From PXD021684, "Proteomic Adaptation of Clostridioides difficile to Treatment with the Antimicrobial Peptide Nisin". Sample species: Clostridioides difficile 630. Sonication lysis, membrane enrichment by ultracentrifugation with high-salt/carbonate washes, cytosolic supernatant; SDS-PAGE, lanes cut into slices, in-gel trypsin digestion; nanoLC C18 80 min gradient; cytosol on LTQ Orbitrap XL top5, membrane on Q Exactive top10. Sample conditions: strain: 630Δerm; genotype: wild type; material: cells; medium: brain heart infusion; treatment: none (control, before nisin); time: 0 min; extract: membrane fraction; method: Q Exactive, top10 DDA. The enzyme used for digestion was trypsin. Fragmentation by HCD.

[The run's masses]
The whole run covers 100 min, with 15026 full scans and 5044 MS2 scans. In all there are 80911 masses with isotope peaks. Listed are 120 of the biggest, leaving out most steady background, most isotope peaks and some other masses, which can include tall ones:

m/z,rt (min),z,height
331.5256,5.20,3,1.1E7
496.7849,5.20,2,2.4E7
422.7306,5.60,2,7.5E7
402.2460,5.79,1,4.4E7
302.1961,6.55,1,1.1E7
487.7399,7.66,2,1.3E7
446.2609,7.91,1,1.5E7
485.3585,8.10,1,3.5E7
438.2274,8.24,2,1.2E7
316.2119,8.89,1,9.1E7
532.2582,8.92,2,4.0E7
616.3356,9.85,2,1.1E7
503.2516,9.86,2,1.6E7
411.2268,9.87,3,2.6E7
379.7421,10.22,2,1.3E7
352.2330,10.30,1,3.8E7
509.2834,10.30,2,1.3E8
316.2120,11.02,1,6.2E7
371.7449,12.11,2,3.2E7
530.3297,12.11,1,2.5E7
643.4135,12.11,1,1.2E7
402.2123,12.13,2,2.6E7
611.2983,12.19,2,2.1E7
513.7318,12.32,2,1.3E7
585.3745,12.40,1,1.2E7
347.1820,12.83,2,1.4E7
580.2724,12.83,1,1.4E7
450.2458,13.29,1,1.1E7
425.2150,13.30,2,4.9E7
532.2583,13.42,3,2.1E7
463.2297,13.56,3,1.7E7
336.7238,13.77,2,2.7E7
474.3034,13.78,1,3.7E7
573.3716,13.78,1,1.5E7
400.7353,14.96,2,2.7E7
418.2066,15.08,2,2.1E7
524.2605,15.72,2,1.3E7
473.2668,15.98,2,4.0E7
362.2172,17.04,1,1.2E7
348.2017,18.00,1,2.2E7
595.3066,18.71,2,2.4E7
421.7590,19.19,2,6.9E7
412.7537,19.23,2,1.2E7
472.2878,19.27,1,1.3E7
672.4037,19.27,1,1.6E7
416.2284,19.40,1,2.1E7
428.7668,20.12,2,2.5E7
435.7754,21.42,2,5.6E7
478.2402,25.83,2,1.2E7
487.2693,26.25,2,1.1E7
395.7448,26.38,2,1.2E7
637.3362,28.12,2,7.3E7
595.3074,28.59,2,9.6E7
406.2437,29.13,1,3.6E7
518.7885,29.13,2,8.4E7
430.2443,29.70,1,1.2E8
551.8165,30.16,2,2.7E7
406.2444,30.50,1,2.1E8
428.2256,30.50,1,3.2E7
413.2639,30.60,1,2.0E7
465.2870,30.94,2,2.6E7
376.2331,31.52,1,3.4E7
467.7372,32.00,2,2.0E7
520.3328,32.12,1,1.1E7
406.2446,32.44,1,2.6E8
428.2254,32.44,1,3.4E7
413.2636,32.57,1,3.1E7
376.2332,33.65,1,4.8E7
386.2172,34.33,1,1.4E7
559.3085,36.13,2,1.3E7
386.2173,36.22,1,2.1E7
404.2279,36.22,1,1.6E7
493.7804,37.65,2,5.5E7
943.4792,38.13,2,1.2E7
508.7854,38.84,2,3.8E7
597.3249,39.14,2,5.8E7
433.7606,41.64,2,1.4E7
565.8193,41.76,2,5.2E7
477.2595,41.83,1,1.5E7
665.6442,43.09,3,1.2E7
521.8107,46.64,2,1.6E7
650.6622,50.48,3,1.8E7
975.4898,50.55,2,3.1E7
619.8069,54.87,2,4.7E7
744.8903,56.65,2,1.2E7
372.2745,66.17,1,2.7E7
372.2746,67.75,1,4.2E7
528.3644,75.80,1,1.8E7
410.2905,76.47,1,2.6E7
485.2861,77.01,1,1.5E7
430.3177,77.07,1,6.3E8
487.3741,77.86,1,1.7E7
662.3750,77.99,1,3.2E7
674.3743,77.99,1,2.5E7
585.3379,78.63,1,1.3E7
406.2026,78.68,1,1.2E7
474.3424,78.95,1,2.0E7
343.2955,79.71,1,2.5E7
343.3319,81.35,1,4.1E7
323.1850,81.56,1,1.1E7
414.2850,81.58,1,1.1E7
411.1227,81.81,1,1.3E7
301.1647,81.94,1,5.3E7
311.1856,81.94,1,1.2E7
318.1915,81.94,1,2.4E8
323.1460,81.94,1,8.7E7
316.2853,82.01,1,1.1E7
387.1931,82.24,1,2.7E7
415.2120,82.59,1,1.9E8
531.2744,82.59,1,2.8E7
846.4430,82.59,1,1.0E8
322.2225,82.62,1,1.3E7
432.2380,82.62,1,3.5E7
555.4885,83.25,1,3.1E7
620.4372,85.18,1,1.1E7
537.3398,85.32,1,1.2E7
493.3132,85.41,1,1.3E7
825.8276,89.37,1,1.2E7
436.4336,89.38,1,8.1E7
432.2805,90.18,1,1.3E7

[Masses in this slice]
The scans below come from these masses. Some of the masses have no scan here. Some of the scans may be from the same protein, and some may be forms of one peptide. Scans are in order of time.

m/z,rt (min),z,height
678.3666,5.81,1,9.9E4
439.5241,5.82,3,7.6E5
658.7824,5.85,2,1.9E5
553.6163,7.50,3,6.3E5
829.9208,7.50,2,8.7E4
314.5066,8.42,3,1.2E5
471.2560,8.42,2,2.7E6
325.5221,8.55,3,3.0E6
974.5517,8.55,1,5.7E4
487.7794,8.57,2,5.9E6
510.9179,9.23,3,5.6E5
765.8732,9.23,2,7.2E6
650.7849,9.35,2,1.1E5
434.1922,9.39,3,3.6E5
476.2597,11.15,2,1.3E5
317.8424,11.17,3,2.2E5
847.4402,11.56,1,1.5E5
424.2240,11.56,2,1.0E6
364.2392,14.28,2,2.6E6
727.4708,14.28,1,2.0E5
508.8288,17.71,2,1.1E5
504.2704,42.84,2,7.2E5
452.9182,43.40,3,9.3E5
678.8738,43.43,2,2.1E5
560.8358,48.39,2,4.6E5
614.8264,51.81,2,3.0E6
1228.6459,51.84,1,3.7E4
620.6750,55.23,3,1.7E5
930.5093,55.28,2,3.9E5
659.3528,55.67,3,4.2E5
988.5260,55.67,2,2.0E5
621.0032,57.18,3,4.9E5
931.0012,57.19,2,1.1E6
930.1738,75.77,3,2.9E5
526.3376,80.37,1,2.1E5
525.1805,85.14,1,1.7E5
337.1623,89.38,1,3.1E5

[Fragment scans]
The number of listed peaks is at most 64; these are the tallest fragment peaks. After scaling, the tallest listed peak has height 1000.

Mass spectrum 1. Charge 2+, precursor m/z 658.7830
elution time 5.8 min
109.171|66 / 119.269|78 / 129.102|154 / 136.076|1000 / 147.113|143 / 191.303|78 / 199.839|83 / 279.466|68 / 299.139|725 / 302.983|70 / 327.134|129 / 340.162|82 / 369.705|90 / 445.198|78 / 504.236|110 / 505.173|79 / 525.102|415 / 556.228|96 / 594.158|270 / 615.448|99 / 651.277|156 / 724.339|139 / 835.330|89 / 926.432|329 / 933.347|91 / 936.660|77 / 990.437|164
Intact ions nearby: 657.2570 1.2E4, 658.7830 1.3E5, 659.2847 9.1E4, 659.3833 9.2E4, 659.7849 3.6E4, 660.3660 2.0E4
ID: YYTTHM(+15.99)NAGDK (firm, 99%)
Fragment assignments: {"136.076": "imm. Y", "299.139": "a2", "926.432": "y9-CH4SO", "990.437": "y9", "651.277": "y6", "129.102": "y1-H2O", "147.113": "y1", "724.339": "y7-CH4SO", "327.134": "b2", "504.236": "y5", "340.162": "TTH internal", "445.198": "y8++"}

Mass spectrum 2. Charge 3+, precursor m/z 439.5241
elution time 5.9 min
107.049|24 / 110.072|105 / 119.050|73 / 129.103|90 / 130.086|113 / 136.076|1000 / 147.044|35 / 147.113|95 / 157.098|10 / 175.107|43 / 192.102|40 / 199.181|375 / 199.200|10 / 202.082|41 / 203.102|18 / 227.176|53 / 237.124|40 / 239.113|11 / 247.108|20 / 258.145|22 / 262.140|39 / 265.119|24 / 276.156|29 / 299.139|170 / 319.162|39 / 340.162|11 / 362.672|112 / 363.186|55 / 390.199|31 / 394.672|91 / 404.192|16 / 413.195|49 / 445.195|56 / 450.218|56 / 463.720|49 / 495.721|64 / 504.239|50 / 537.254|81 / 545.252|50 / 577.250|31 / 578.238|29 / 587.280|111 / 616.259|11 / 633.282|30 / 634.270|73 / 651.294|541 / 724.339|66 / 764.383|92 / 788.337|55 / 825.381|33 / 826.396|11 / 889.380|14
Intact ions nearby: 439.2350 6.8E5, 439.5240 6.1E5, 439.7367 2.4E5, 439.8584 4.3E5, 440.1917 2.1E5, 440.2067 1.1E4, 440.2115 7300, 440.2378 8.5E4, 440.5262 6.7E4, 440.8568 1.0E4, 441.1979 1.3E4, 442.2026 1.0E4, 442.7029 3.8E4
Same neutral mass as scan 1, at another charge and at about the same time. Shared peaks include scan 1's y1, y5 and y8++.
ID: YYTTHM(+15.99)NAGDK (firm, 98%)
Fragment assignments: {"136.076": "imm. Y", "299.139": "a2", "130.086": "y1-NH3", "362.672": "y7-CH4SO++", "587.280": "y6-CH4SO", "110.072": "imm. H", "147.113": "y1", "394.672": "y7++", "129.103": "y1-H2O", "724.339": "y7-CH4SO", "495.721": "y9++", "445.195": "y8++", "788.337": "y7", "504.239": "y5", "545.252": "y10-CH4SO++", "463.720": "y9-CH4SO++", "413.195": "y8-CH4SO++", "175.107": "TT-CO internal", "237.124": "YT-CO internal", "262.140": "y2", "319.162": "y3", "825.381": "y8-CH4SO", "390.199": "y4", "577.250": "y10++", "265.119": "YT internal", "247.108": "YT-H2O internal", "203.102": "TT internal", "889.380": "y8", "340.162": "TTH internal", "239.113": "TH internal"}

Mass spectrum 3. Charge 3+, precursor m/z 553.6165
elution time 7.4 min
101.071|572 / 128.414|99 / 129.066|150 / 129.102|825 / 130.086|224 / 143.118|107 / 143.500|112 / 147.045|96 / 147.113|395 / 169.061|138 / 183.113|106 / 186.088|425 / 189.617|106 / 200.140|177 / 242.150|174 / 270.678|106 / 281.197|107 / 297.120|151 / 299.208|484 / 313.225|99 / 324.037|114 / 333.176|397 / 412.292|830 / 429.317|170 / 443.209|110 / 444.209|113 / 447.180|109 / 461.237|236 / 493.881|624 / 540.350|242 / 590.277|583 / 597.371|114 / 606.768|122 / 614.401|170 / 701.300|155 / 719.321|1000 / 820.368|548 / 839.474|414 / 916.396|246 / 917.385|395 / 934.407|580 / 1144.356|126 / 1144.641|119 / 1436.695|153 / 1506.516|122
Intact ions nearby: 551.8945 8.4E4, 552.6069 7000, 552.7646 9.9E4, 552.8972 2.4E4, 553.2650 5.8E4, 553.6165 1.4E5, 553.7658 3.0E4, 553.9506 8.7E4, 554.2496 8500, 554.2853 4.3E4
ID: KAVLQGQNTEEQGEK (firm, 99%)
Fragment assignments: {"719.321": "y6", "412.292": "b4", "129.102": "y1-H2O", "590.277": "y5", "934.407": "y8", "101.071": "imm. Q", "820.368": "y7", "299.208": "b3", "186.088": "QG internal", "839.474": "b8", "333.176": "y3", "917.385": "y8-NH3", "147.113": "y1", "916.396": "y8-H2O", "540.350": "b5", "461.237": "y4", "130.086": "y1-NH3", "200.140": "b2", "242.150": "LQ internal", "597.371": "b6", "444.209": "y4-NH3", "281.197": "b3-H2O", "183.113": "b2-NH3", "270.678": "b5++"}

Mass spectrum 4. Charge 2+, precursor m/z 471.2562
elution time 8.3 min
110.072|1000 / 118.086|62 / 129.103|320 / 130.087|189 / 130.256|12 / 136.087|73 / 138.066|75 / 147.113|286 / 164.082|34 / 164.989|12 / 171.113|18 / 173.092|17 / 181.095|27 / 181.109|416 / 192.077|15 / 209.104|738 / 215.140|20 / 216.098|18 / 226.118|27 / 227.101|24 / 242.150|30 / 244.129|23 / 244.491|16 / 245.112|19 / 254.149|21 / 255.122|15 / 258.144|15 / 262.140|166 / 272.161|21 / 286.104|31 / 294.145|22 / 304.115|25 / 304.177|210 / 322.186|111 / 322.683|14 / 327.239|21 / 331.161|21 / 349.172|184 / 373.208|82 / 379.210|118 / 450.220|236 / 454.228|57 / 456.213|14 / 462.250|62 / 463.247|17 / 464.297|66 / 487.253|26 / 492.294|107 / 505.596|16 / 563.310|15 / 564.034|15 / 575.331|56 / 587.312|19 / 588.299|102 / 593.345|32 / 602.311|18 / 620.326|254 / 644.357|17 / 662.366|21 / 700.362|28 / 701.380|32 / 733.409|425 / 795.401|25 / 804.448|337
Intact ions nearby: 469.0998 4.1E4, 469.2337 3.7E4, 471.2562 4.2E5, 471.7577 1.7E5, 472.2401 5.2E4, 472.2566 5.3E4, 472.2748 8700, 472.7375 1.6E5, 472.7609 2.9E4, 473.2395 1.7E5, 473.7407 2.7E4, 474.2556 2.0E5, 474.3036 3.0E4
ID: HAIGITSDK (firm, 99%)
Fragment assignments: {"110.072": "imm. H", "209.104": "b2", "733.409": "y7", "181.109": "a2", "804.448": "y8", "129.103": "y1-H2O", "147.113": "y1", "620.326": "y6", "450.220": "y4", "304.177": "b3-H2O", "130.087": "y1-NH3", "349.172": "y3", "262.140": "y2", "379.210": "b4", "322.186": "b3", "492.294": "b5", "464.297": "a5", "462.250": "p-H2O++", "575.331": "b6-H2O", "593.345": "b6", "286.104": "TSD-H2O internal", "242.150": "AIG internal", "795.401": "b8", "304.115": "TSD internal", "244.129": "y2-H2O", "331.161": "y3-H2O", "254.149": "GIT-H2O internal", "272.161": "GIT internal", "662.366": "b7-H2O", "215.140": "IT internal", "245.112": "y2-NH3", "171.113": "IG internal", "602.311": "y6-H2O", "563.310": "y5"}

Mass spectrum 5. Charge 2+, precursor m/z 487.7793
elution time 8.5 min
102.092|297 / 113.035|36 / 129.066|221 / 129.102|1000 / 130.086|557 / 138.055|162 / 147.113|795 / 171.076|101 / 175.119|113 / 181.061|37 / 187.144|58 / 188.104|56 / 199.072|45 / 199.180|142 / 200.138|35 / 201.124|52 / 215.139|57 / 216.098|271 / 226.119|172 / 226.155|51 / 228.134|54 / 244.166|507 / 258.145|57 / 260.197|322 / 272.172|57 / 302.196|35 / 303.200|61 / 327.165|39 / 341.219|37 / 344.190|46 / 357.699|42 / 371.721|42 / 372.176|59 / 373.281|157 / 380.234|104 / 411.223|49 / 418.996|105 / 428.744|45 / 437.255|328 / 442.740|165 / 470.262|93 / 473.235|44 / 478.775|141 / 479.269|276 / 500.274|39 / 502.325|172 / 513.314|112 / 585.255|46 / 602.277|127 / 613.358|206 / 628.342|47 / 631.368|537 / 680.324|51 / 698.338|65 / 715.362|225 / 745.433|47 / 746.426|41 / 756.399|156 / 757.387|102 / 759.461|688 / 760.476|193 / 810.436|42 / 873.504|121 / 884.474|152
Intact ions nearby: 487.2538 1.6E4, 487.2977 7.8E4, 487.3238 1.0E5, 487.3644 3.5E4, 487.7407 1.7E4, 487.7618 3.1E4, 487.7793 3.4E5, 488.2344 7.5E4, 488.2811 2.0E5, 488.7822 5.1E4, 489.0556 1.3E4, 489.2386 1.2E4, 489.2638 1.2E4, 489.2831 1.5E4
ID: TNKEELLK (firm, 99%)
Fragment assignments: {"129.102": "y1-H2O", "147.113": "y1", "759.461": "y6", "130.086": "y1-NH3", "631.368": "y5", "437.255": "y7++", "260.197": "y2", "479.269": "p-NH3++", "216.098": "b2", "715.362": "b6", "613.358": "y5-H2O", "502.325": "y4", "373.281": "y3", "478.775": "p-H2O++", "602.277": "b5", "873.504": "y7", "380.234": "y6++", "698.338": "b6-NH3", "372.176": "EEL internal", "258.145": "KE internal", "188.104": "a2", "344.190": "b3", "585.255": "b5-NH3", "199.072": "b2-NH3", "428.744": "y7-NH3++", "473.235": "b4", "371.721": "y6-NH3++", "810.436": "b7-H2O", "500.274": "KEEL internal", "327.165": "b3-NH3"}

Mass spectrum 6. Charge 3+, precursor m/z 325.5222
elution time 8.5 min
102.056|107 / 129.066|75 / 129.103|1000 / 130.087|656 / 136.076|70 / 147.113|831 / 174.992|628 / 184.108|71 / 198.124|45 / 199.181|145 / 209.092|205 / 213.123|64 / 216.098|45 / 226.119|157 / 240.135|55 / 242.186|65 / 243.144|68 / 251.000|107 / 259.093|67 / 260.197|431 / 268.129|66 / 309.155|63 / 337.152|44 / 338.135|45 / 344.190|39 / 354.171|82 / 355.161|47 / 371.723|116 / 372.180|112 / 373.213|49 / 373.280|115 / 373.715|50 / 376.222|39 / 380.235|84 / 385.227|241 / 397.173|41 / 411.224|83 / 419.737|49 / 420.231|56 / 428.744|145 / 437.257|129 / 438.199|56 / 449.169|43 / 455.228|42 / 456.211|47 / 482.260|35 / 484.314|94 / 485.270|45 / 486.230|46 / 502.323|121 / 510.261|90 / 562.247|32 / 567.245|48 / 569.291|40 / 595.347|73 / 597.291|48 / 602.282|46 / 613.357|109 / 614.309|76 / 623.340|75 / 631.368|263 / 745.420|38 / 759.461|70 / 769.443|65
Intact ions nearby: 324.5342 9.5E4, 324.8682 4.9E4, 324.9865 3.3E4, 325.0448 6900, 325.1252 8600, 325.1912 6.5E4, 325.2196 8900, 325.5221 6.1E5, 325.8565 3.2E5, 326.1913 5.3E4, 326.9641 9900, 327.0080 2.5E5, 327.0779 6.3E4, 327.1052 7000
Same neutral mass as scan 5, at another charge and at about the same time. Recurring here: scan 5's y1, y2, y3, y4, y5, y6, y6++ and y7++.
ID: TNKEELLK (firm, 99%)
Fragment assignments: {"129.103": "y1-H2O", "147.113": "y1", "130.087": "y1-NH3", "260.197": "y2", "631.368": "y5", "428.744": "y7-NH3++", "437.257": "y7++", "502.323": "y4", "371.723": "y6-NH3++", "373.280": "y3", "372.180": "EEL internal", "613.357": "y5-H2O", "102.056": "imm. E", "484.314": "y4-H2O", "380.235": "y6++", "759.461": "y6", "243.144": "NK internal", "259.093": "EE internal", "242.186": "y2-H2O", "456.211": "b4-NH3", "602.282": "b5", "216.098": "b2", "455.228": "b4-H2O", "344.190": "b3"}

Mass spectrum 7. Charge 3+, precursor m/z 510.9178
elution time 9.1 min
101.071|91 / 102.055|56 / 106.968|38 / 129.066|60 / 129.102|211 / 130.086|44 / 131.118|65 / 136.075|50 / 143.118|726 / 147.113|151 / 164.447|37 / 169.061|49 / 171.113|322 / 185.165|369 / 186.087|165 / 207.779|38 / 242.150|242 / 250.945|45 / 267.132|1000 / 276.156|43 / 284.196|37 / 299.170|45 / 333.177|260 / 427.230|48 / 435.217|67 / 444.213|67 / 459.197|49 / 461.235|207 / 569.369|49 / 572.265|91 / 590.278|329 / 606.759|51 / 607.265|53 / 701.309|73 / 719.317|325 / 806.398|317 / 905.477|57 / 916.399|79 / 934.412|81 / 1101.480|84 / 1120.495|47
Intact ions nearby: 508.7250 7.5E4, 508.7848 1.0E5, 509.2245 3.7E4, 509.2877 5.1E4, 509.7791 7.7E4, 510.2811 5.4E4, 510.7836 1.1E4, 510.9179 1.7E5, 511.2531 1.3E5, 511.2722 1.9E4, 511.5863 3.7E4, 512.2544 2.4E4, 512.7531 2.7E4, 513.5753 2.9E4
Compared with scan 3, this peptide measures about 128.10 Da lighter. Shared peaks include scan 3's y1, y3, y4, y5, y6 and y8. Shifted by that mass: that scan's b3 to 171.113 (b2 here), b4 to 284.196 (b3 here).
ID: AVLQGQNTEEQGEK (firm, 99%)
Fragment assignments: {"143.118": "a2", "590.278": "y5", "719.317": "y6", "171.113": "b2", "333.177": "y3", "242.150": "LQ internal", "129.102": "y1-H2O", "461.235": "y4", "186.087": "QG internal", "147.113": "y1", "101.071": "imm. Q", "572.265": "y5-H2O", "1101.480": "y10-H2O", "934.412": "y8", "916.399": "y8-H2O", "701.309": "y6-H2O", "444.213": "y4-NH3", "102.055": "imm. E", "459.197": "y8-NH3++", "427.230": "LQGQ internal", "299.170": "LQG internal", "130.086": "y1-NH3", "276.156": "y2", "284.196": "b3"}

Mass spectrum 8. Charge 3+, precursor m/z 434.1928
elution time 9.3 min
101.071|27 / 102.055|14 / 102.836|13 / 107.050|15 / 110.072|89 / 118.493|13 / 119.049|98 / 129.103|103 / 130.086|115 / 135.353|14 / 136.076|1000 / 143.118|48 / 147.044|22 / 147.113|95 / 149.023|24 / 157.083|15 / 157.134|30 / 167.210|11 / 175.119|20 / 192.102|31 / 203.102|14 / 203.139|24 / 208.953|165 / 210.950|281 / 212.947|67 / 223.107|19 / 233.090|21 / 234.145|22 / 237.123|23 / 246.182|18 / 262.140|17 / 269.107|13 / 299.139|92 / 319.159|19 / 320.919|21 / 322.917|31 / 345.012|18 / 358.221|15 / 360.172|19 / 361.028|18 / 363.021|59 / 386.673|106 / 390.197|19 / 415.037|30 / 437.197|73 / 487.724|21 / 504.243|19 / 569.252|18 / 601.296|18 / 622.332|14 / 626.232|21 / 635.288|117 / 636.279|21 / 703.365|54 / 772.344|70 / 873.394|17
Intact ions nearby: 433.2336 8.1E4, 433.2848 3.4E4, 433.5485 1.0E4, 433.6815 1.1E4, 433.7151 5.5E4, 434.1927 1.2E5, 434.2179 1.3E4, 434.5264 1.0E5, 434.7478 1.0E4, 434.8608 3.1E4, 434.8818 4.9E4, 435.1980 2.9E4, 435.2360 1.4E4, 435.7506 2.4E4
Compared with scan 2, the neutral mass is about 15.99 Da lighter. The peaks in common include scan 2's y1, y2, y3, y4 and y5. Moved by the same mass, divided by the ion's charge: scan 2's y7 to 772.344, y7++ to 386.673, y8 to 873.394, y8++ to 437.197, y9++ to 487.724.
ID: YYTTHMNAGDK (firm, 99%)
Fragment assignments: {"136.076": "imm. Y", "635.288": "y6", "130.086": "y1-NH3", "386.673": "y7++", "129.103": "y1-H2O", "147.113": "y1", "299.139": "a2", "110.072": "imm. H", "437.197": "y8++", "772.344": "y7", "487.724": "y9++", "319.159": "y3", "504.243": "y5", "390.197": "y4", "569.252": "y10++", "262.140": "y2", "873.394": "y8", "203.102": "TT internal", "269.107": "HM internal"}

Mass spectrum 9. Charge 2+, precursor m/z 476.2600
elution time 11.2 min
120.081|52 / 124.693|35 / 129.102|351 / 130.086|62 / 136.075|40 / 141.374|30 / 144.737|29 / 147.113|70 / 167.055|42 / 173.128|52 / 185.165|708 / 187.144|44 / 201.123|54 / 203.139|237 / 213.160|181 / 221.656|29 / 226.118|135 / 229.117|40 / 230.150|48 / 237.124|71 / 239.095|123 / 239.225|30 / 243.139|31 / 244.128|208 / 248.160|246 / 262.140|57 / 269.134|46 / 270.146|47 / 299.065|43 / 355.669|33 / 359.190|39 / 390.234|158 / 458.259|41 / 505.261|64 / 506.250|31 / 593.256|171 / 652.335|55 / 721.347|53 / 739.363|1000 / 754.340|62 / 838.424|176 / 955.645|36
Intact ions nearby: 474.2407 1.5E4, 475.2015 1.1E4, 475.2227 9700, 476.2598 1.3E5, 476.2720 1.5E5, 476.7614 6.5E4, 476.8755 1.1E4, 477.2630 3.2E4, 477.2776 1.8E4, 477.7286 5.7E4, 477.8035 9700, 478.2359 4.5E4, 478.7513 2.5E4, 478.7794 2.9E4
ID: IVSFDKDK (firm, 99%)
Fragment assignments: {"739.363": "y6", "185.165": "a2", "129.102": "y1-H2O", "244.128": "y2-H2O", "213.160": "b2", "838.424": "y7", "390.234": "y3", "147.113": "y1", "505.261": "y4", "130.086": "y1-NH3", "262.140": "y2", "652.335": "y5", "721.347": "y6-H2O", "120.081": "imm. F"}

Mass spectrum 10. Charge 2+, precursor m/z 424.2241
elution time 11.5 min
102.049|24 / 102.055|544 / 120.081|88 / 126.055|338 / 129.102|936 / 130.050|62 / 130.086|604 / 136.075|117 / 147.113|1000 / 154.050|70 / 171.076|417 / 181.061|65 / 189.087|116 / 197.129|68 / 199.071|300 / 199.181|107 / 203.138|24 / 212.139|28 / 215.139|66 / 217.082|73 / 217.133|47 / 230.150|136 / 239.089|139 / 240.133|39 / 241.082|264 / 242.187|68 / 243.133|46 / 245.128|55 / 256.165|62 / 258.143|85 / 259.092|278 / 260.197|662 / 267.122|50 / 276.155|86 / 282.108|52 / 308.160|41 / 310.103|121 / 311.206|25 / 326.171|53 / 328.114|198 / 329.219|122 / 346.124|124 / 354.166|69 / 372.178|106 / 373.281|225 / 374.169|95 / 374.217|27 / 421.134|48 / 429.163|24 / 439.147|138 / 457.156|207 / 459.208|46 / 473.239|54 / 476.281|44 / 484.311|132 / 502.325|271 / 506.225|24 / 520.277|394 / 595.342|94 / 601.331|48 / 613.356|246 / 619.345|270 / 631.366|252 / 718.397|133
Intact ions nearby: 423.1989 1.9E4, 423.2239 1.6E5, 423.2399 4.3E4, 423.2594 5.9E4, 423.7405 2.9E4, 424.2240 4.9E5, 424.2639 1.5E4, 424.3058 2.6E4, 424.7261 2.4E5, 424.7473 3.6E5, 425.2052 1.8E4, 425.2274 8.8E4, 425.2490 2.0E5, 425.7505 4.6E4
ID: ESEEIIK (firm, 99%)
Fragment assignments: {"147.113": "y1", "129.102": "y1-H2O", "260.197": "y2", "130.086": "y1-NH3", "102.055": "a1", "199.071": "b2-H2O", "259.092": "EE internal", "502.325": "y4", "241.082": "EE-H2O internal", "631.366": "y5", "613.356": "y5-H2O", "373.281": "y3", "457.156": "b4-H2O", "328.114": "b3-H2O", "718.397": "y6", "484.311": "y4-H2O", "346.124": "b3", "189.087": "a2", "372.178": "EEI internal", "217.082": "b2", "354.166": "EEI-H2O internal", "242.187": "y2-H2O", "215.139": "EI-CO internal", "243.133": "EI internal", "459.208": "SEEI internal"}

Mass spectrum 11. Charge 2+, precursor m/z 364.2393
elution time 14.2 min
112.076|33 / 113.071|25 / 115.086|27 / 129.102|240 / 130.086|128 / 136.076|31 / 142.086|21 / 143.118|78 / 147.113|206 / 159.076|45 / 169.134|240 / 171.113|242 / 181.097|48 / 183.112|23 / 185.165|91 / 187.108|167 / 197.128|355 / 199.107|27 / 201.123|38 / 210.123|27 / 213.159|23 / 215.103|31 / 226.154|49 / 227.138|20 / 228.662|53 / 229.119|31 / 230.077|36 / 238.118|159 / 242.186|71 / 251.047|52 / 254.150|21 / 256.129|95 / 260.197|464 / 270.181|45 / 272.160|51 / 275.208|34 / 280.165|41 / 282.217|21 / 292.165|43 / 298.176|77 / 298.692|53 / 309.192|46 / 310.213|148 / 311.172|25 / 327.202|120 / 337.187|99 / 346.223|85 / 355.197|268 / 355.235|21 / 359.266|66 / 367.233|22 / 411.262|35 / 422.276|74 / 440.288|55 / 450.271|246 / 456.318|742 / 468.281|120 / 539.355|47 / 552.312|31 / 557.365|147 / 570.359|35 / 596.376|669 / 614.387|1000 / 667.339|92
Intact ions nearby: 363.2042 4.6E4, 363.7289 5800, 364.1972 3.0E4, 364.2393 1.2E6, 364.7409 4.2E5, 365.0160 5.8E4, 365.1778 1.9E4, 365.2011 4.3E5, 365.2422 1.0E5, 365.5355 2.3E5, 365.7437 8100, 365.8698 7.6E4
ID: IGTPVIK (firm, 99%)
Fragment assignments: {"614.387": "y6", "456.318": "y4", "596.376": "y6-H2O", "260.197": "y2", "197.128": "PV internal", "355.197": "GTPV internal", "450.271": "b5-H2O", "171.113": "b2", "169.134": "PV-CO internal", "129.102": "y1-H2O", "147.113": "y1", "238.118": "GTP-H2O internal", "310.213": "PVI internal", "557.365": "y5", "130.086": "y1-NH3", "468.281": "b5", "256.129": "GTP internal", "185.165": "VI-CO internal", "143.118": "a2", "298.176": "TPV internal", "242.186": "y2-H2O", "359.266": "y3", "440.288": "a5", "298.692": "y6-H2O++", "228.662": "y4++", "272.160": "b3", "181.097": "TP-H2O internal", "539.355": "y5-H2O", "270.181": "y5-H2O++", "159.076": "GT internal", "280.165": "TPV-H2O internal", "411.262": "TPVI internal", "199.107": "TP internal", "213.159": "VI internal", "254.150": "b3-H2O", "355.235": "p-H2O++"}

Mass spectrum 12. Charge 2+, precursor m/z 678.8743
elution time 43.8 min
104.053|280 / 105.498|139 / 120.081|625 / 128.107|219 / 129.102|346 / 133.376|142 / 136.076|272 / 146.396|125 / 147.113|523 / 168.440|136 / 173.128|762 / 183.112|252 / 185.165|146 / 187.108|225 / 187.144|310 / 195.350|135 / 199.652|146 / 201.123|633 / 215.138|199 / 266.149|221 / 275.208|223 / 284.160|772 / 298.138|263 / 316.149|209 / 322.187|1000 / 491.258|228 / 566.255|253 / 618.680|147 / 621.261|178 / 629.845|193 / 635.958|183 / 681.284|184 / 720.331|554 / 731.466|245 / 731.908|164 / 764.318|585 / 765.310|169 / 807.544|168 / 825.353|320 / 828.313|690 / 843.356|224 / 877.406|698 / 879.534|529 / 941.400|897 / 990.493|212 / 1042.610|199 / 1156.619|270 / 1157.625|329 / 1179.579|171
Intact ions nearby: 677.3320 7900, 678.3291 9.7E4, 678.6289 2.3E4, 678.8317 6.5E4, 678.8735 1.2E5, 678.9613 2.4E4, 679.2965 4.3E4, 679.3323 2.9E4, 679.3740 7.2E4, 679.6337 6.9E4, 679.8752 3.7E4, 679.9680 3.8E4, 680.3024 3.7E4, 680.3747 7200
ID: VTDYFETIIKK (firm, 98%)
Fragment assignments: {"173.128": "a2", "201.123": "b2", "120.081": "imm. F", "147.113": "y1", "129.102": "y1-H2O", "1157.625": "y9 13C", "136.076": "imm. Y", "1156.619": "y9", "298.138": "b3-H2O", "183.112": "b2-H2O", "731.466": "y6", "275.208": "y2", "316.149": "b3"}
Probably mixed in: LSTILM(+15.99)DEDFR (2+), giving y2 322.187, y4 566.255, y5 681.284, y6 828.313, y7 941.400

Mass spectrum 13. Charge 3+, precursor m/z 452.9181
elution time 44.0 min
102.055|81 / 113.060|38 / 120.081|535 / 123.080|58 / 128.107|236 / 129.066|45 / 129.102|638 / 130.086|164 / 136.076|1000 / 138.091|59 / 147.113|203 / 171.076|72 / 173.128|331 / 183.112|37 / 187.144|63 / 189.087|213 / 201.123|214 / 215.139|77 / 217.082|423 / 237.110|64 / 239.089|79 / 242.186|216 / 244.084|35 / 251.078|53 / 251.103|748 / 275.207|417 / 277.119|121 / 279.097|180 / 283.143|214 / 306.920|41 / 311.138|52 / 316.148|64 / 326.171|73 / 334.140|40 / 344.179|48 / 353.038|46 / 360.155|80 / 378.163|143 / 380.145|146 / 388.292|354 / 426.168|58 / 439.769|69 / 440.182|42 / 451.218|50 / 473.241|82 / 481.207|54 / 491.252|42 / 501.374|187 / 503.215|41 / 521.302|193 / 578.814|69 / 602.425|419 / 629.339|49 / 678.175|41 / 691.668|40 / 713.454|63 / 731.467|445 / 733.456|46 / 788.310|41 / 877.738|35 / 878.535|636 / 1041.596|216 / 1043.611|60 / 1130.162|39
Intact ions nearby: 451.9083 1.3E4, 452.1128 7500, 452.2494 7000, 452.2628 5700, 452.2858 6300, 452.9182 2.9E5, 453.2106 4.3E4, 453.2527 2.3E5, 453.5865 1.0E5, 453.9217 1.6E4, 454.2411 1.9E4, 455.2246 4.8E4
The same neutral mass as scan 12, in a different charge state and at about the same time. Shared peaks include scan 12's b2, b3, y1, y2 and y6.
ID: VTDYFETIIKK (firm, 99%)
Fragment assignments: {"136.076": "imm. Y", "251.103": "DY-CO internal", "129.102": "y1-H2O", "878.535": "y7", "120.081": "imm. F", "731.467": "y6", "217.082": "TD internal", "602.425": "y5", "275.207": "y2", "388.292": "y3", "173.128": "a2", "242.186": "IK internal", "1041.596": "y8", "283.143": "YF-CO internal", "201.123": "b2", "189.087": "TD-CO internal", "147.113": "y1", "521.302": "y8++", "501.374": "y4", "279.097": "DY internal", "130.086": "y1-NH3", "380.145": "TDY internal", "378.163": "FET internal", "277.119": "FE internal", "102.055": "imm. E", "360.155": "FET-H2O internal", "215.139": "TI internal", "326.171": "ETI-H2O internal", "439.769": "y7++", "578.814": "y9++", "316.148": "b3", "713.454": "y6-H2O", "187.144": "TI-CO internal", "426.168": "DYF internal", "311.138": "YF internal", "629.339": "y10++", "344.179": "ETI internal", "440.182": "YFE internal", "491.252": "FETI internal", "183.112": "b2-H2O"}

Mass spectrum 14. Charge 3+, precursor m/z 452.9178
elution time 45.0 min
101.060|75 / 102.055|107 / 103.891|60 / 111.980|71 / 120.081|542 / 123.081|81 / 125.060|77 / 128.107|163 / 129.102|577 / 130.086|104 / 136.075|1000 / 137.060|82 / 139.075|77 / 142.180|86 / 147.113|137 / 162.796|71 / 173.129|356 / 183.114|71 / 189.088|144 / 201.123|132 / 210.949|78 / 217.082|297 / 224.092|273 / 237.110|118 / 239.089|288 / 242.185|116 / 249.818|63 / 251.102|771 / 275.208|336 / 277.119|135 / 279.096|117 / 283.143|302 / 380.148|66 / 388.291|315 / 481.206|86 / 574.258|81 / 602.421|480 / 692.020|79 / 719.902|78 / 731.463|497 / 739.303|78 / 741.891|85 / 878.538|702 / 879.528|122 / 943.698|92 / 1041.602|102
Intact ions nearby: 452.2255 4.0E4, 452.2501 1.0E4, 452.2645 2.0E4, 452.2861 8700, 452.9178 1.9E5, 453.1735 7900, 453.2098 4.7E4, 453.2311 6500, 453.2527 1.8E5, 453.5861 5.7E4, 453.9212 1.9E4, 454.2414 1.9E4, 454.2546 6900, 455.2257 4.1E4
Same precursor as scan 13. Shared peaks include scan 13's b2, y1, y2, y3, y5, y6, y7 and y8.
ID: VTDYFETIIKK (firm, 99%)
Fragment assignments: {"136.075": "imm. Y", "251.102": "DY-CO internal", "878.538": "y7", "129.102": "y1-H2O", "120.081": "imm. F", "731.463": "y6", "602.421": "y5", "173.129": "a2", "275.208": "y2", "388.291": "y3", "217.082": "TD internal", "189.088": "TD-CO internal", "147.113": "y1", "277.119": "FE internal", "201.123": "b2", "279.096": "DY internal", "242.185": "IK internal", "102.055": "imm. E", "130.086": "y1-NH3", "1041.602": "y8", "183.114": "b2-H2O", "380.148": "TDY internal"}

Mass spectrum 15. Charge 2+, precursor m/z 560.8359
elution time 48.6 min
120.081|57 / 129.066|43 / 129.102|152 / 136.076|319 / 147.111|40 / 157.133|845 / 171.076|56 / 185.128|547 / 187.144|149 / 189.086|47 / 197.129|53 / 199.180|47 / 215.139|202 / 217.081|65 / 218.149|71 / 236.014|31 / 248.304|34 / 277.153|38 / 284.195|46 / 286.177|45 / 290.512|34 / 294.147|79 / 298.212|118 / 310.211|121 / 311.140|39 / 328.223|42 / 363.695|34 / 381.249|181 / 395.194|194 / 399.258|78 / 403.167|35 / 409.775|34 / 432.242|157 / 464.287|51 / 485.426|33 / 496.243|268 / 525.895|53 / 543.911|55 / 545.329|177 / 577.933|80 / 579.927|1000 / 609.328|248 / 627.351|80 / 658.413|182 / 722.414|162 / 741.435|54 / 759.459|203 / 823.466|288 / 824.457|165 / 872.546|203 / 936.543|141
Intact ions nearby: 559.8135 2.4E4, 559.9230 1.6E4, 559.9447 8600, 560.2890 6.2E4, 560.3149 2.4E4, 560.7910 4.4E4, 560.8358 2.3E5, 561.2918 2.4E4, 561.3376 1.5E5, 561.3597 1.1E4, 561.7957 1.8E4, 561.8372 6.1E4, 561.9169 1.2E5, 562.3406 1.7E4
ID: ALLTILTTM(+15.99)K (firm, 99%)
Fragment assignments: {"157.133": "a2", "185.128": "b2", "823.466": "y7", "496.243": "y4", "609.328": "y5", "759.459": "y7-CH4SO", "872.546": "y8-CH4SO", "215.139": "LT internal", "395.194": "y3", "658.413": "y6-CH4SO", "381.249": "b4-H2O", "545.329": "y5-CH4SO", "722.414": "y6", "432.242": "y4-CH4SO", "129.102": "y1-H2O", "187.144": "LT-CO internal", "936.543": "y8", "310.211": "LLT-H2O internal", "298.212": "b3", "294.147": "y2", "399.258": "b4", "197.129": "LT-H2O internal", "328.223": "LLT internal", "147.111": "y1"}

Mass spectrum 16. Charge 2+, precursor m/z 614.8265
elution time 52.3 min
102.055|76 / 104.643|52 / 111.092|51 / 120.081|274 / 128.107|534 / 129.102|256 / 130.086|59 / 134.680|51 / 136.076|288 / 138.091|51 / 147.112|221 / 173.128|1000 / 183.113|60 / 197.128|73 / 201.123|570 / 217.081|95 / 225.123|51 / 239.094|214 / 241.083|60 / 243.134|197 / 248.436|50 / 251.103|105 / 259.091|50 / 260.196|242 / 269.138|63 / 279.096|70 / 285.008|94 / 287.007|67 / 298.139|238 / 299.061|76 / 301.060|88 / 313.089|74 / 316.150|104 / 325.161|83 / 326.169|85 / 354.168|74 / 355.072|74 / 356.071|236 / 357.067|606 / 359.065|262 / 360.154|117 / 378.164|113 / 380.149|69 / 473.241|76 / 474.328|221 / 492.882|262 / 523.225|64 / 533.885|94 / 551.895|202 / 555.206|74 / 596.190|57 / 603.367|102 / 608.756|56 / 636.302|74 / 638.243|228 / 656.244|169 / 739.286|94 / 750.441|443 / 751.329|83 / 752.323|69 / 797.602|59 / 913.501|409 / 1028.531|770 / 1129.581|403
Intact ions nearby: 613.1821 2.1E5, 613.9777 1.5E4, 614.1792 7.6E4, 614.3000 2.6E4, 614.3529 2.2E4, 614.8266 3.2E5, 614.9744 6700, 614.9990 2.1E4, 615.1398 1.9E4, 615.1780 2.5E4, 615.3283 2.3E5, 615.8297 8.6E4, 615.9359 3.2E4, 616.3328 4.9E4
Against scan 14, the neutral mass is about 128.09 Da lighter. Shared peaks include scan 14's b2 and y1. Shifted by that mass: scan 14's y3 to 260.196 (y2 here), y5 to 474.328 (y4 here), y6 to 603.367 (y5 here), y7 to 750.441 (y6 here), y8 to 913.501 (y7 here).
ID: VTDYFETIIK (firm, 99%)
Fragment assignments: {"173.128": "a2", "1028.531": "y8", "201.123": "b2", "750.441": "y6", "913.501": "y7", "1129.581": "y9", "136.076": "imm. Y", "120.081": "imm. F", "129.102": "y1-H2O", "260.196": "y2", "298.139": "b3-H2O", "147.112": "y1", "474.328": "y4", "360.154": "FET-H2O internal", "378.164": "FET internal", "251.103": "DY-CO internal", "316.150": "b3", "603.367": "y5", "217.081": "TD internal", "102.055": "imm. E", "555.206": "DYFE internal", "279.096": "DY internal", "183.113": "b2-H2O", "130.086": "y1-NH3"}

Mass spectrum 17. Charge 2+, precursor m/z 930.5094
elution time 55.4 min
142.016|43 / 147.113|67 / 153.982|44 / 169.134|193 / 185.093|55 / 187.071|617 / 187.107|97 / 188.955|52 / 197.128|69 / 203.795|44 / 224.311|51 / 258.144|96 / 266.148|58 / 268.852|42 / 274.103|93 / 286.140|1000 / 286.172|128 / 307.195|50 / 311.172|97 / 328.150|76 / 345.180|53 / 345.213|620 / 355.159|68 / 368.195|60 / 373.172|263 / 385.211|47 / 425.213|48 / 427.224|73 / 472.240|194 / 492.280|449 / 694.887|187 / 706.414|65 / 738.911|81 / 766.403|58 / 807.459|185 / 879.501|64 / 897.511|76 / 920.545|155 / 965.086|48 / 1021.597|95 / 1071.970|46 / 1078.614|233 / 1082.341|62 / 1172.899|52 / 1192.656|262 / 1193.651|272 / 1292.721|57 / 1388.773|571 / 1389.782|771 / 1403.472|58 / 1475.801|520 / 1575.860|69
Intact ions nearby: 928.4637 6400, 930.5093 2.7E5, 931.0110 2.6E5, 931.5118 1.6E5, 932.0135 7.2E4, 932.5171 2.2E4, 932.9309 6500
ID: GEVVSPVNGTITTIFPTK (firm, 99%)
Fragment assignments: {"286.140": "b3", "1389.782": "y13 13C", "345.213": "y3", "187.071": "b2", "1388.773": "y13", "1475.801": "y14", "492.280": "y4", "1193.651": "y11 13C", "1192.656": "y11", "1078.614": "y10", "472.240": "b5", "169.134": "PV-CO internal", "694.887": "y13++", "807.459": "y7", "920.545": "y8", "187.107": "VS internal", "311.172": "PVN internal", "258.144": "a3", "1021.597": "y9", "197.128": "PV internal", "147.113": "y1", "706.414": "y6", "368.195": "PVNG internal", "185.093": "SP internal", "385.211": "b4"}

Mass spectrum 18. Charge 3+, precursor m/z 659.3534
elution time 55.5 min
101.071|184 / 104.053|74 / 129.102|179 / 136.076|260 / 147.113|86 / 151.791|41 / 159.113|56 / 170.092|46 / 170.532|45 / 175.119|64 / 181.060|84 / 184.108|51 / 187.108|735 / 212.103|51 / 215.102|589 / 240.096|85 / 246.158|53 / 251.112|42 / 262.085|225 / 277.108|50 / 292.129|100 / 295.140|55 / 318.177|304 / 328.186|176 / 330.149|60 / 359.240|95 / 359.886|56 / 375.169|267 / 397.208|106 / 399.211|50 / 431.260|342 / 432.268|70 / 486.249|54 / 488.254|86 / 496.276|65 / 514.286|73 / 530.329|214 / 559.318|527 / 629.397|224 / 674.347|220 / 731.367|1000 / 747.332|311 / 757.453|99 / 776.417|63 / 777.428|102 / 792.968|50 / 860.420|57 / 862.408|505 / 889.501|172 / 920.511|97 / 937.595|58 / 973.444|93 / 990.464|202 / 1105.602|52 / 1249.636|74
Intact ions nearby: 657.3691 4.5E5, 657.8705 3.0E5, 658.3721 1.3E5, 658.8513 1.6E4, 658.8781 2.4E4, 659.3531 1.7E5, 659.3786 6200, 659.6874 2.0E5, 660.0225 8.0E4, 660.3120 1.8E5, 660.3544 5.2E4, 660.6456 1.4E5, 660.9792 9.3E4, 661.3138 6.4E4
ID: DVLSVVNSGGQYQVVIGNK (firm, 99%)
Fragment assignments: {"187.108": "a2", "215.102": "b2", "431.260": "y4", "318.177": "y3", "136.076": "imm. Y", "629.397": "y6", "530.329": "y5", "101.071": "imm. Q", "129.102": "y1-H2O", "328.186": "b3", "397.208": "b4-H2O", "757.453": "y7", "920.511": "y8", "147.113": "y1", "514.286": "b5", "496.276": "b5-H2O", "1105.602": "y10"}
Probably mixed in: NM(+15.99)LLGSDLEQMGDAELAR (3+), giving y1 175.119, y2 246.158, b2 262.085, y3 359.240, b3 375.169, b4 488.254, y5 559.318, y6 674.347, y7 731.367, b7 747.332, b8 860.420, y8 862.408, y9 990.464

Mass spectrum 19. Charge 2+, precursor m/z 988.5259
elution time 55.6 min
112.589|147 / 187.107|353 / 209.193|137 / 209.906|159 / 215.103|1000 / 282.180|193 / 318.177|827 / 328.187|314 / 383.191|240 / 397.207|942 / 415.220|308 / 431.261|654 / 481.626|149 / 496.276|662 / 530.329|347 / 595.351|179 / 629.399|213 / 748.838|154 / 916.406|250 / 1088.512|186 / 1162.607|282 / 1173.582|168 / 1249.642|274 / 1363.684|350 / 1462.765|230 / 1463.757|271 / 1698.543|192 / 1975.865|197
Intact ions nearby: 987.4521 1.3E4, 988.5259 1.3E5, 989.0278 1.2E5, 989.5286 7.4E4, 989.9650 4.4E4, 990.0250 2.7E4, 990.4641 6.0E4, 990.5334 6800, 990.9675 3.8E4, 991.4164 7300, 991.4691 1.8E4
Same neutral mass as scan 18, in a different charge state and at about the same time. The peaks in common include that scan's b2, b3, y3, y4, y5 and y6.
ID: DVLSVVNSGGQYQVVIGNK (firm, 99%)
Fragment assignments: {"215.103": "b2", "397.207": "b4-H2O", "318.177": "y3", "496.276": "b5-H2O", "431.261": "y4", "187.107": "a2", "1363.684": "y13", "530.329": "y5", "328.187": "b3", "415.220": "b4", "1249.642": "y12", "1463.757": "y14 13C", "1462.765": "y14", "629.399": "y6", "595.351": "b6-H2O"}

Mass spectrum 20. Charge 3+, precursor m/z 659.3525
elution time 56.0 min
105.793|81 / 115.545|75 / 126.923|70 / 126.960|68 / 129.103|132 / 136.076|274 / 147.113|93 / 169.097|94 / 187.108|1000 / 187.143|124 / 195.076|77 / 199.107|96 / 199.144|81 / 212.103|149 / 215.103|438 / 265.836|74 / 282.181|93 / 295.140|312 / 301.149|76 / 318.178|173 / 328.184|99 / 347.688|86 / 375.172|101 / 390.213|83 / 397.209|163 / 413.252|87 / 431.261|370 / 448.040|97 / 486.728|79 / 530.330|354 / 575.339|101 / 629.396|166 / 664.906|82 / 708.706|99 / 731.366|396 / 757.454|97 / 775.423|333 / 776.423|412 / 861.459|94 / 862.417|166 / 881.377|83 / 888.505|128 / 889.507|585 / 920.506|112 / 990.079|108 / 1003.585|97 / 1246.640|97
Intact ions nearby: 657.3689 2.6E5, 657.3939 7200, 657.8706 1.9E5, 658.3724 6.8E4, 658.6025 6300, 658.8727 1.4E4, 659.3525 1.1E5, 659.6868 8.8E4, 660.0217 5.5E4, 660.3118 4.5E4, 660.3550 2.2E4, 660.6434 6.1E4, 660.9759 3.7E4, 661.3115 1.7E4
The same neutral mass as scan 19, in a different charge state and at about the same time. The peaks in common include that scan's b2, b3, y3, y4, y5 and y6.
ID: DVLSVVNSGGQYQVVIGNK (firm, 99%)
Fragment assignments: {"187.108": "a2", "215.103": "b2", "431.261": "y4", "530.330": "y5", "136.076": "imm. Y", "318.178": "y3", "629.396": "y6", "397.209": "b4-H2O", "129.103": "y1-H2O", "920.506": "y8", "328.184": "b3", "757.454": "y7", "147.113": "y1", "413.252": "y4-H2O", "199.144": "VV internal", "301.149": "y3-NH3"}

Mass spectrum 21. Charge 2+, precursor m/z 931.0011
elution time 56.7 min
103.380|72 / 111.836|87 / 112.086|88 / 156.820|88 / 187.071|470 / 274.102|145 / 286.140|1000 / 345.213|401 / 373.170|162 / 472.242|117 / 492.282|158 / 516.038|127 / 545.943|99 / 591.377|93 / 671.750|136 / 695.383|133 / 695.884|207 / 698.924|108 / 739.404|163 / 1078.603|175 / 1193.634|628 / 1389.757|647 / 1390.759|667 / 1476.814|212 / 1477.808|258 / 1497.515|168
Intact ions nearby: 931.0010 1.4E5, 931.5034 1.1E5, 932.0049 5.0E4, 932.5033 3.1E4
ID: GEVVSPVDGTITTIFPTK (good, 90%)
Fragment assignments: {"286.140": "b3", "1390.759": "y13 13C", "1389.757": "y13", "1193.634": "y11", "187.071": "b2", "345.213": "y3", "695.884": "y13++ 13C", "1078.603": "y10", "373.170": "VDGT internal", "492.282": "y4", "274.102": "DGT internal", "695.383": "y13++", "472.242": "b5"}

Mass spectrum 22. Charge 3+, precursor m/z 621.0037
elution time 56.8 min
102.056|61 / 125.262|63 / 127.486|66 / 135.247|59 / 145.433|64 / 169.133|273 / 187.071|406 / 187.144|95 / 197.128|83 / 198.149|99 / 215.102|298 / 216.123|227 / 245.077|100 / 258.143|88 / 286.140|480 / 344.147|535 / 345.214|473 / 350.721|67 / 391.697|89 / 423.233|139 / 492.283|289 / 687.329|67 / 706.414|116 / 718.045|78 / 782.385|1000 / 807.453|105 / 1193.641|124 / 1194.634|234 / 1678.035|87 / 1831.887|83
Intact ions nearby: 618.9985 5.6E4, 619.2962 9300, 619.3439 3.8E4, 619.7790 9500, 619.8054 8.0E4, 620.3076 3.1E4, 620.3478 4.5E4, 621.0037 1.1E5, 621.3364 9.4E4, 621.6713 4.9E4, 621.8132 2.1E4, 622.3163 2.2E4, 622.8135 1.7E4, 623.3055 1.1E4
The same neutral mass as scan 21, in a different charge state and at about the same time. Recurring here: scan 21's b2, b3, y3, y4 and y11.
ID: GEVVSPVDGTITTIFPTK (good, 90%)
Fragment assignments: {"286.140": "b3", "345.214": "y3", "187.071": "b2", "492.283": "y4", "1193.641": "y11", "706.414": "y6", "807.453": "y7", "258.143": "a3", "102.056": "imm. E"}

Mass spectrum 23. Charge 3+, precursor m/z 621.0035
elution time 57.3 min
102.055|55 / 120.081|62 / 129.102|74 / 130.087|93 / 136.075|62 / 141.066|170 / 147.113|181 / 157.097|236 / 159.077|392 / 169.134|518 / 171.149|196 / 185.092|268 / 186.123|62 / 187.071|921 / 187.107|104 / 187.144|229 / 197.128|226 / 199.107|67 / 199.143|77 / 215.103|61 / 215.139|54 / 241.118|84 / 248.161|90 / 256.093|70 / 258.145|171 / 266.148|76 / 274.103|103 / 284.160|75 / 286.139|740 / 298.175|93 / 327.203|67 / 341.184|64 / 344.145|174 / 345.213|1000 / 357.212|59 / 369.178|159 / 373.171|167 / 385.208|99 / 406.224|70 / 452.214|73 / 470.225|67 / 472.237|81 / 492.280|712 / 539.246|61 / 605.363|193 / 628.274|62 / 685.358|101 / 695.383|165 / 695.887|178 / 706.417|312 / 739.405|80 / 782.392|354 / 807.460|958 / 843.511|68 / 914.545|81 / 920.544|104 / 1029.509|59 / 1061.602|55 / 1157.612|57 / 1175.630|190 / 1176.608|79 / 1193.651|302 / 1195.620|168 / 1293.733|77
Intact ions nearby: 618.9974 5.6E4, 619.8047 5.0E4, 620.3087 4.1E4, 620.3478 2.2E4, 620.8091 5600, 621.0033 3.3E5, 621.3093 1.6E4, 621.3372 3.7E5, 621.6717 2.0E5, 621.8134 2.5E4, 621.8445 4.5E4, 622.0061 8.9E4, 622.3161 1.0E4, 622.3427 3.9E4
Same precursor as scan 22. Recurring here: scan 22's b2, b3, y3, y4, y6, y7 and y11.
ID: GEVVSPVDGTITTIFPTK (firm, 99%)
Fragment assignments: {"345.213": "y3", "807.460": "y7", "187.071": "b2", "286.139": "b3", "492.280": "y4", "169.134": "PV-CO internal", "159.077": "a2", "706.417": "y6", "1193.651": "y11", "185.092": "SP internal", "157.097": "SP-CO internal", "187.144": "TI-CO internal", "197.128": "PV internal", "171.149": "VV-CO internal", "605.363": "y5", "1175.630": "y11-H2O", "147.113": "y1", "695.887": "y13++ 13C", "258.145": "a3", "373.171": "VDGT internal", "695.383": "y13++", "369.178": "PVDG internal", "187.107": "VS internal", "920.544": "y8", "274.103": "DGT internal", "385.208": "b4", "130.087": "y1-NH3", "248.161": "y2", "472.237": "b5", "1176.608": "y11-NH3", "199.143": "VV internal", "266.148": "VSP-H2O internal", "284.160": "VSP internal", "129.102": "y1-H2O", "256.093": "DGT-H2O internal", "199.107": "PT internal", "327.203": "y3-H2O", "470.225": "PVDGT internal", "120.081": "imm. F", "215.103": "VD internal", "357.212": "a4", "102.055": "imm. E", "215.139": "TI internal"}

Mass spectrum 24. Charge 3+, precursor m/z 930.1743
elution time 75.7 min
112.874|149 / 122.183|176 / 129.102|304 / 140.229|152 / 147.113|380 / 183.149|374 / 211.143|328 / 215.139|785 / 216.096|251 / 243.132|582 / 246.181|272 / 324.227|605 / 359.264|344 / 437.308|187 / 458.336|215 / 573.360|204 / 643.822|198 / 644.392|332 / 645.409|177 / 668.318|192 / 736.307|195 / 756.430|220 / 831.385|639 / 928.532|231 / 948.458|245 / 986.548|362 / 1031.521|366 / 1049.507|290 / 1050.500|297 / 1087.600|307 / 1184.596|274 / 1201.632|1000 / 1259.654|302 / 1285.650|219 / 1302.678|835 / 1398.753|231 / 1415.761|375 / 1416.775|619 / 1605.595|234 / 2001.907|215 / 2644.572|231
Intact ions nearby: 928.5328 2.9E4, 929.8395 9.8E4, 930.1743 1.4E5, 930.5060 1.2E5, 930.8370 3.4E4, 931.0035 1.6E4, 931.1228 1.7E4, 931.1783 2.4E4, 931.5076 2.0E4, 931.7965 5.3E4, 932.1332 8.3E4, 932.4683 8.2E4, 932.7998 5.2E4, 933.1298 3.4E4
ID: IEGEGYSIVTPIILTNTNDLADVIVK as its M+1 isotope (firm, 99%)
Fragment assignments: {"1201.632": "y11", "1302.678": "y12", "215.139": "a2", "831.385": "b8-H2O", "1416.775": "y13 13C", "324.227": "PII internal", "243.132": "b2", "147.113": "y1", "1415.761": "y13", "183.149": "PI-CO internal", "1031.521": "b10-H2O", "986.548": "y9", "359.264": "y3", "644.392": "y6", "211.143": "PI internal", "1087.600": "y10", "129.102": "y1-H2O", "1259.654": "b12", "1049.507": "b10", "1184.596": "y11-NH3", "246.181": "y2", "216.096": "TN internal", "948.458": "b9", "1398.753": "y13-NH3", "756.430": "y14-NH3++", "1285.650": "y12-NH3", "458.336": "y4", "573.360": "y5", "736.307": "b7", "437.308": "PIIL internal"}

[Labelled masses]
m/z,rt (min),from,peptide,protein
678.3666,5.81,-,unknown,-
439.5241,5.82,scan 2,YYTTHM(+15.99)NAGDK,bglF5
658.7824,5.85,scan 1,YYTTHM(+15.99)NAGDK,bglF5
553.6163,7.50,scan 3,KAVLQGQNTEEQGEK,bglF5
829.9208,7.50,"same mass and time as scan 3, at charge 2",KAVLQGQNTEEQGEK,bglF5
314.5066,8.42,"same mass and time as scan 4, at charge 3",HAIGITSDK,bglF5
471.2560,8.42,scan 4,HAIGITSDK,bglF5
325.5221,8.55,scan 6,TNKEELLK,bglF5
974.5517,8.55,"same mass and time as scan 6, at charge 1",TNKEELLK,bglF5
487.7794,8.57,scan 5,TNKEELLK,bglF5
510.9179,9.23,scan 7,AVLQGQNTEEQGEK,bglF5
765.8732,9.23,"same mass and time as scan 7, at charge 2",AVLQGQNTEEQGEK,bglF5
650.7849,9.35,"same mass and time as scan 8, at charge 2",YYTTHMNAGDK,bglF5
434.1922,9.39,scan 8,YYTTHMNAGDK,bglF5
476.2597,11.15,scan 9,IVSFDKDK,bglF5
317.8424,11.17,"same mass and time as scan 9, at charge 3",IVSFDKDK,bglF5
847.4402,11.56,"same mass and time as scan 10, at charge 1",ESEEIIK,bglF5
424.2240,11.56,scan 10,ESEEIIK,bglF5
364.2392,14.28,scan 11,IGTPVIK,bglF5
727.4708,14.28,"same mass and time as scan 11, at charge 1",IGTPVIK,bglF5
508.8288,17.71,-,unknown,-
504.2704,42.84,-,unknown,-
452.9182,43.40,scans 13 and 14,VTDYFETIIKK,bglF5
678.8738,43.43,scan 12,VTDYFETIIKK,bglF5
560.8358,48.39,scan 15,ALLTILTTM(+15.99)K,bglF5
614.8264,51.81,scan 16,VTDYFETIIK,bglF5
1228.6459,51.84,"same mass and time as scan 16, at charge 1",VTDYFETIIK,bglF5
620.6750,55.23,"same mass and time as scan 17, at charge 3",GEVVSPVNGTITTIFPTK,bglF5
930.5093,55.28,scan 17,GEVVSPVNGTITTIFPTK,bglF5
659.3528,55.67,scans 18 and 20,DVLSVVNSGGQYQVVIGNK,bglF5
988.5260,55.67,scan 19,DVLSVVNSGGQYQVVIGNK,bglF5
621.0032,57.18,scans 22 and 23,GEVVSPVDGTITTIFPTK,bglF5 (or a close relative)
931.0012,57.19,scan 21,GEVVSPVDGTITTIFPTK,bglF5 (or a close relative)
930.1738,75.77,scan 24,IEGEGYSIVTPIILTNTNDLADVIVK as its M+1 isotope,bglF5
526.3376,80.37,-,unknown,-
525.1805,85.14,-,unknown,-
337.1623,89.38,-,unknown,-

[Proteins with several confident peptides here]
- Scans 1, 2, 3, 4, 5, 6, 7, 8, 9, 10, 11, 12, 13, 14, 15, 16, 17, 18, 19, 20, 21, 22, 23 and 24: 15 peptides of PTS system, beta-glucoside-specific IIABC component, bglF5 (bglF5, Q184X5). These scans cover residues 6-12, 40-47, 50-93, 123-132, 502-528, 547-557, 564-597 and 604-610 of its 613 residues. 1 of the peptides could also come from a close relative.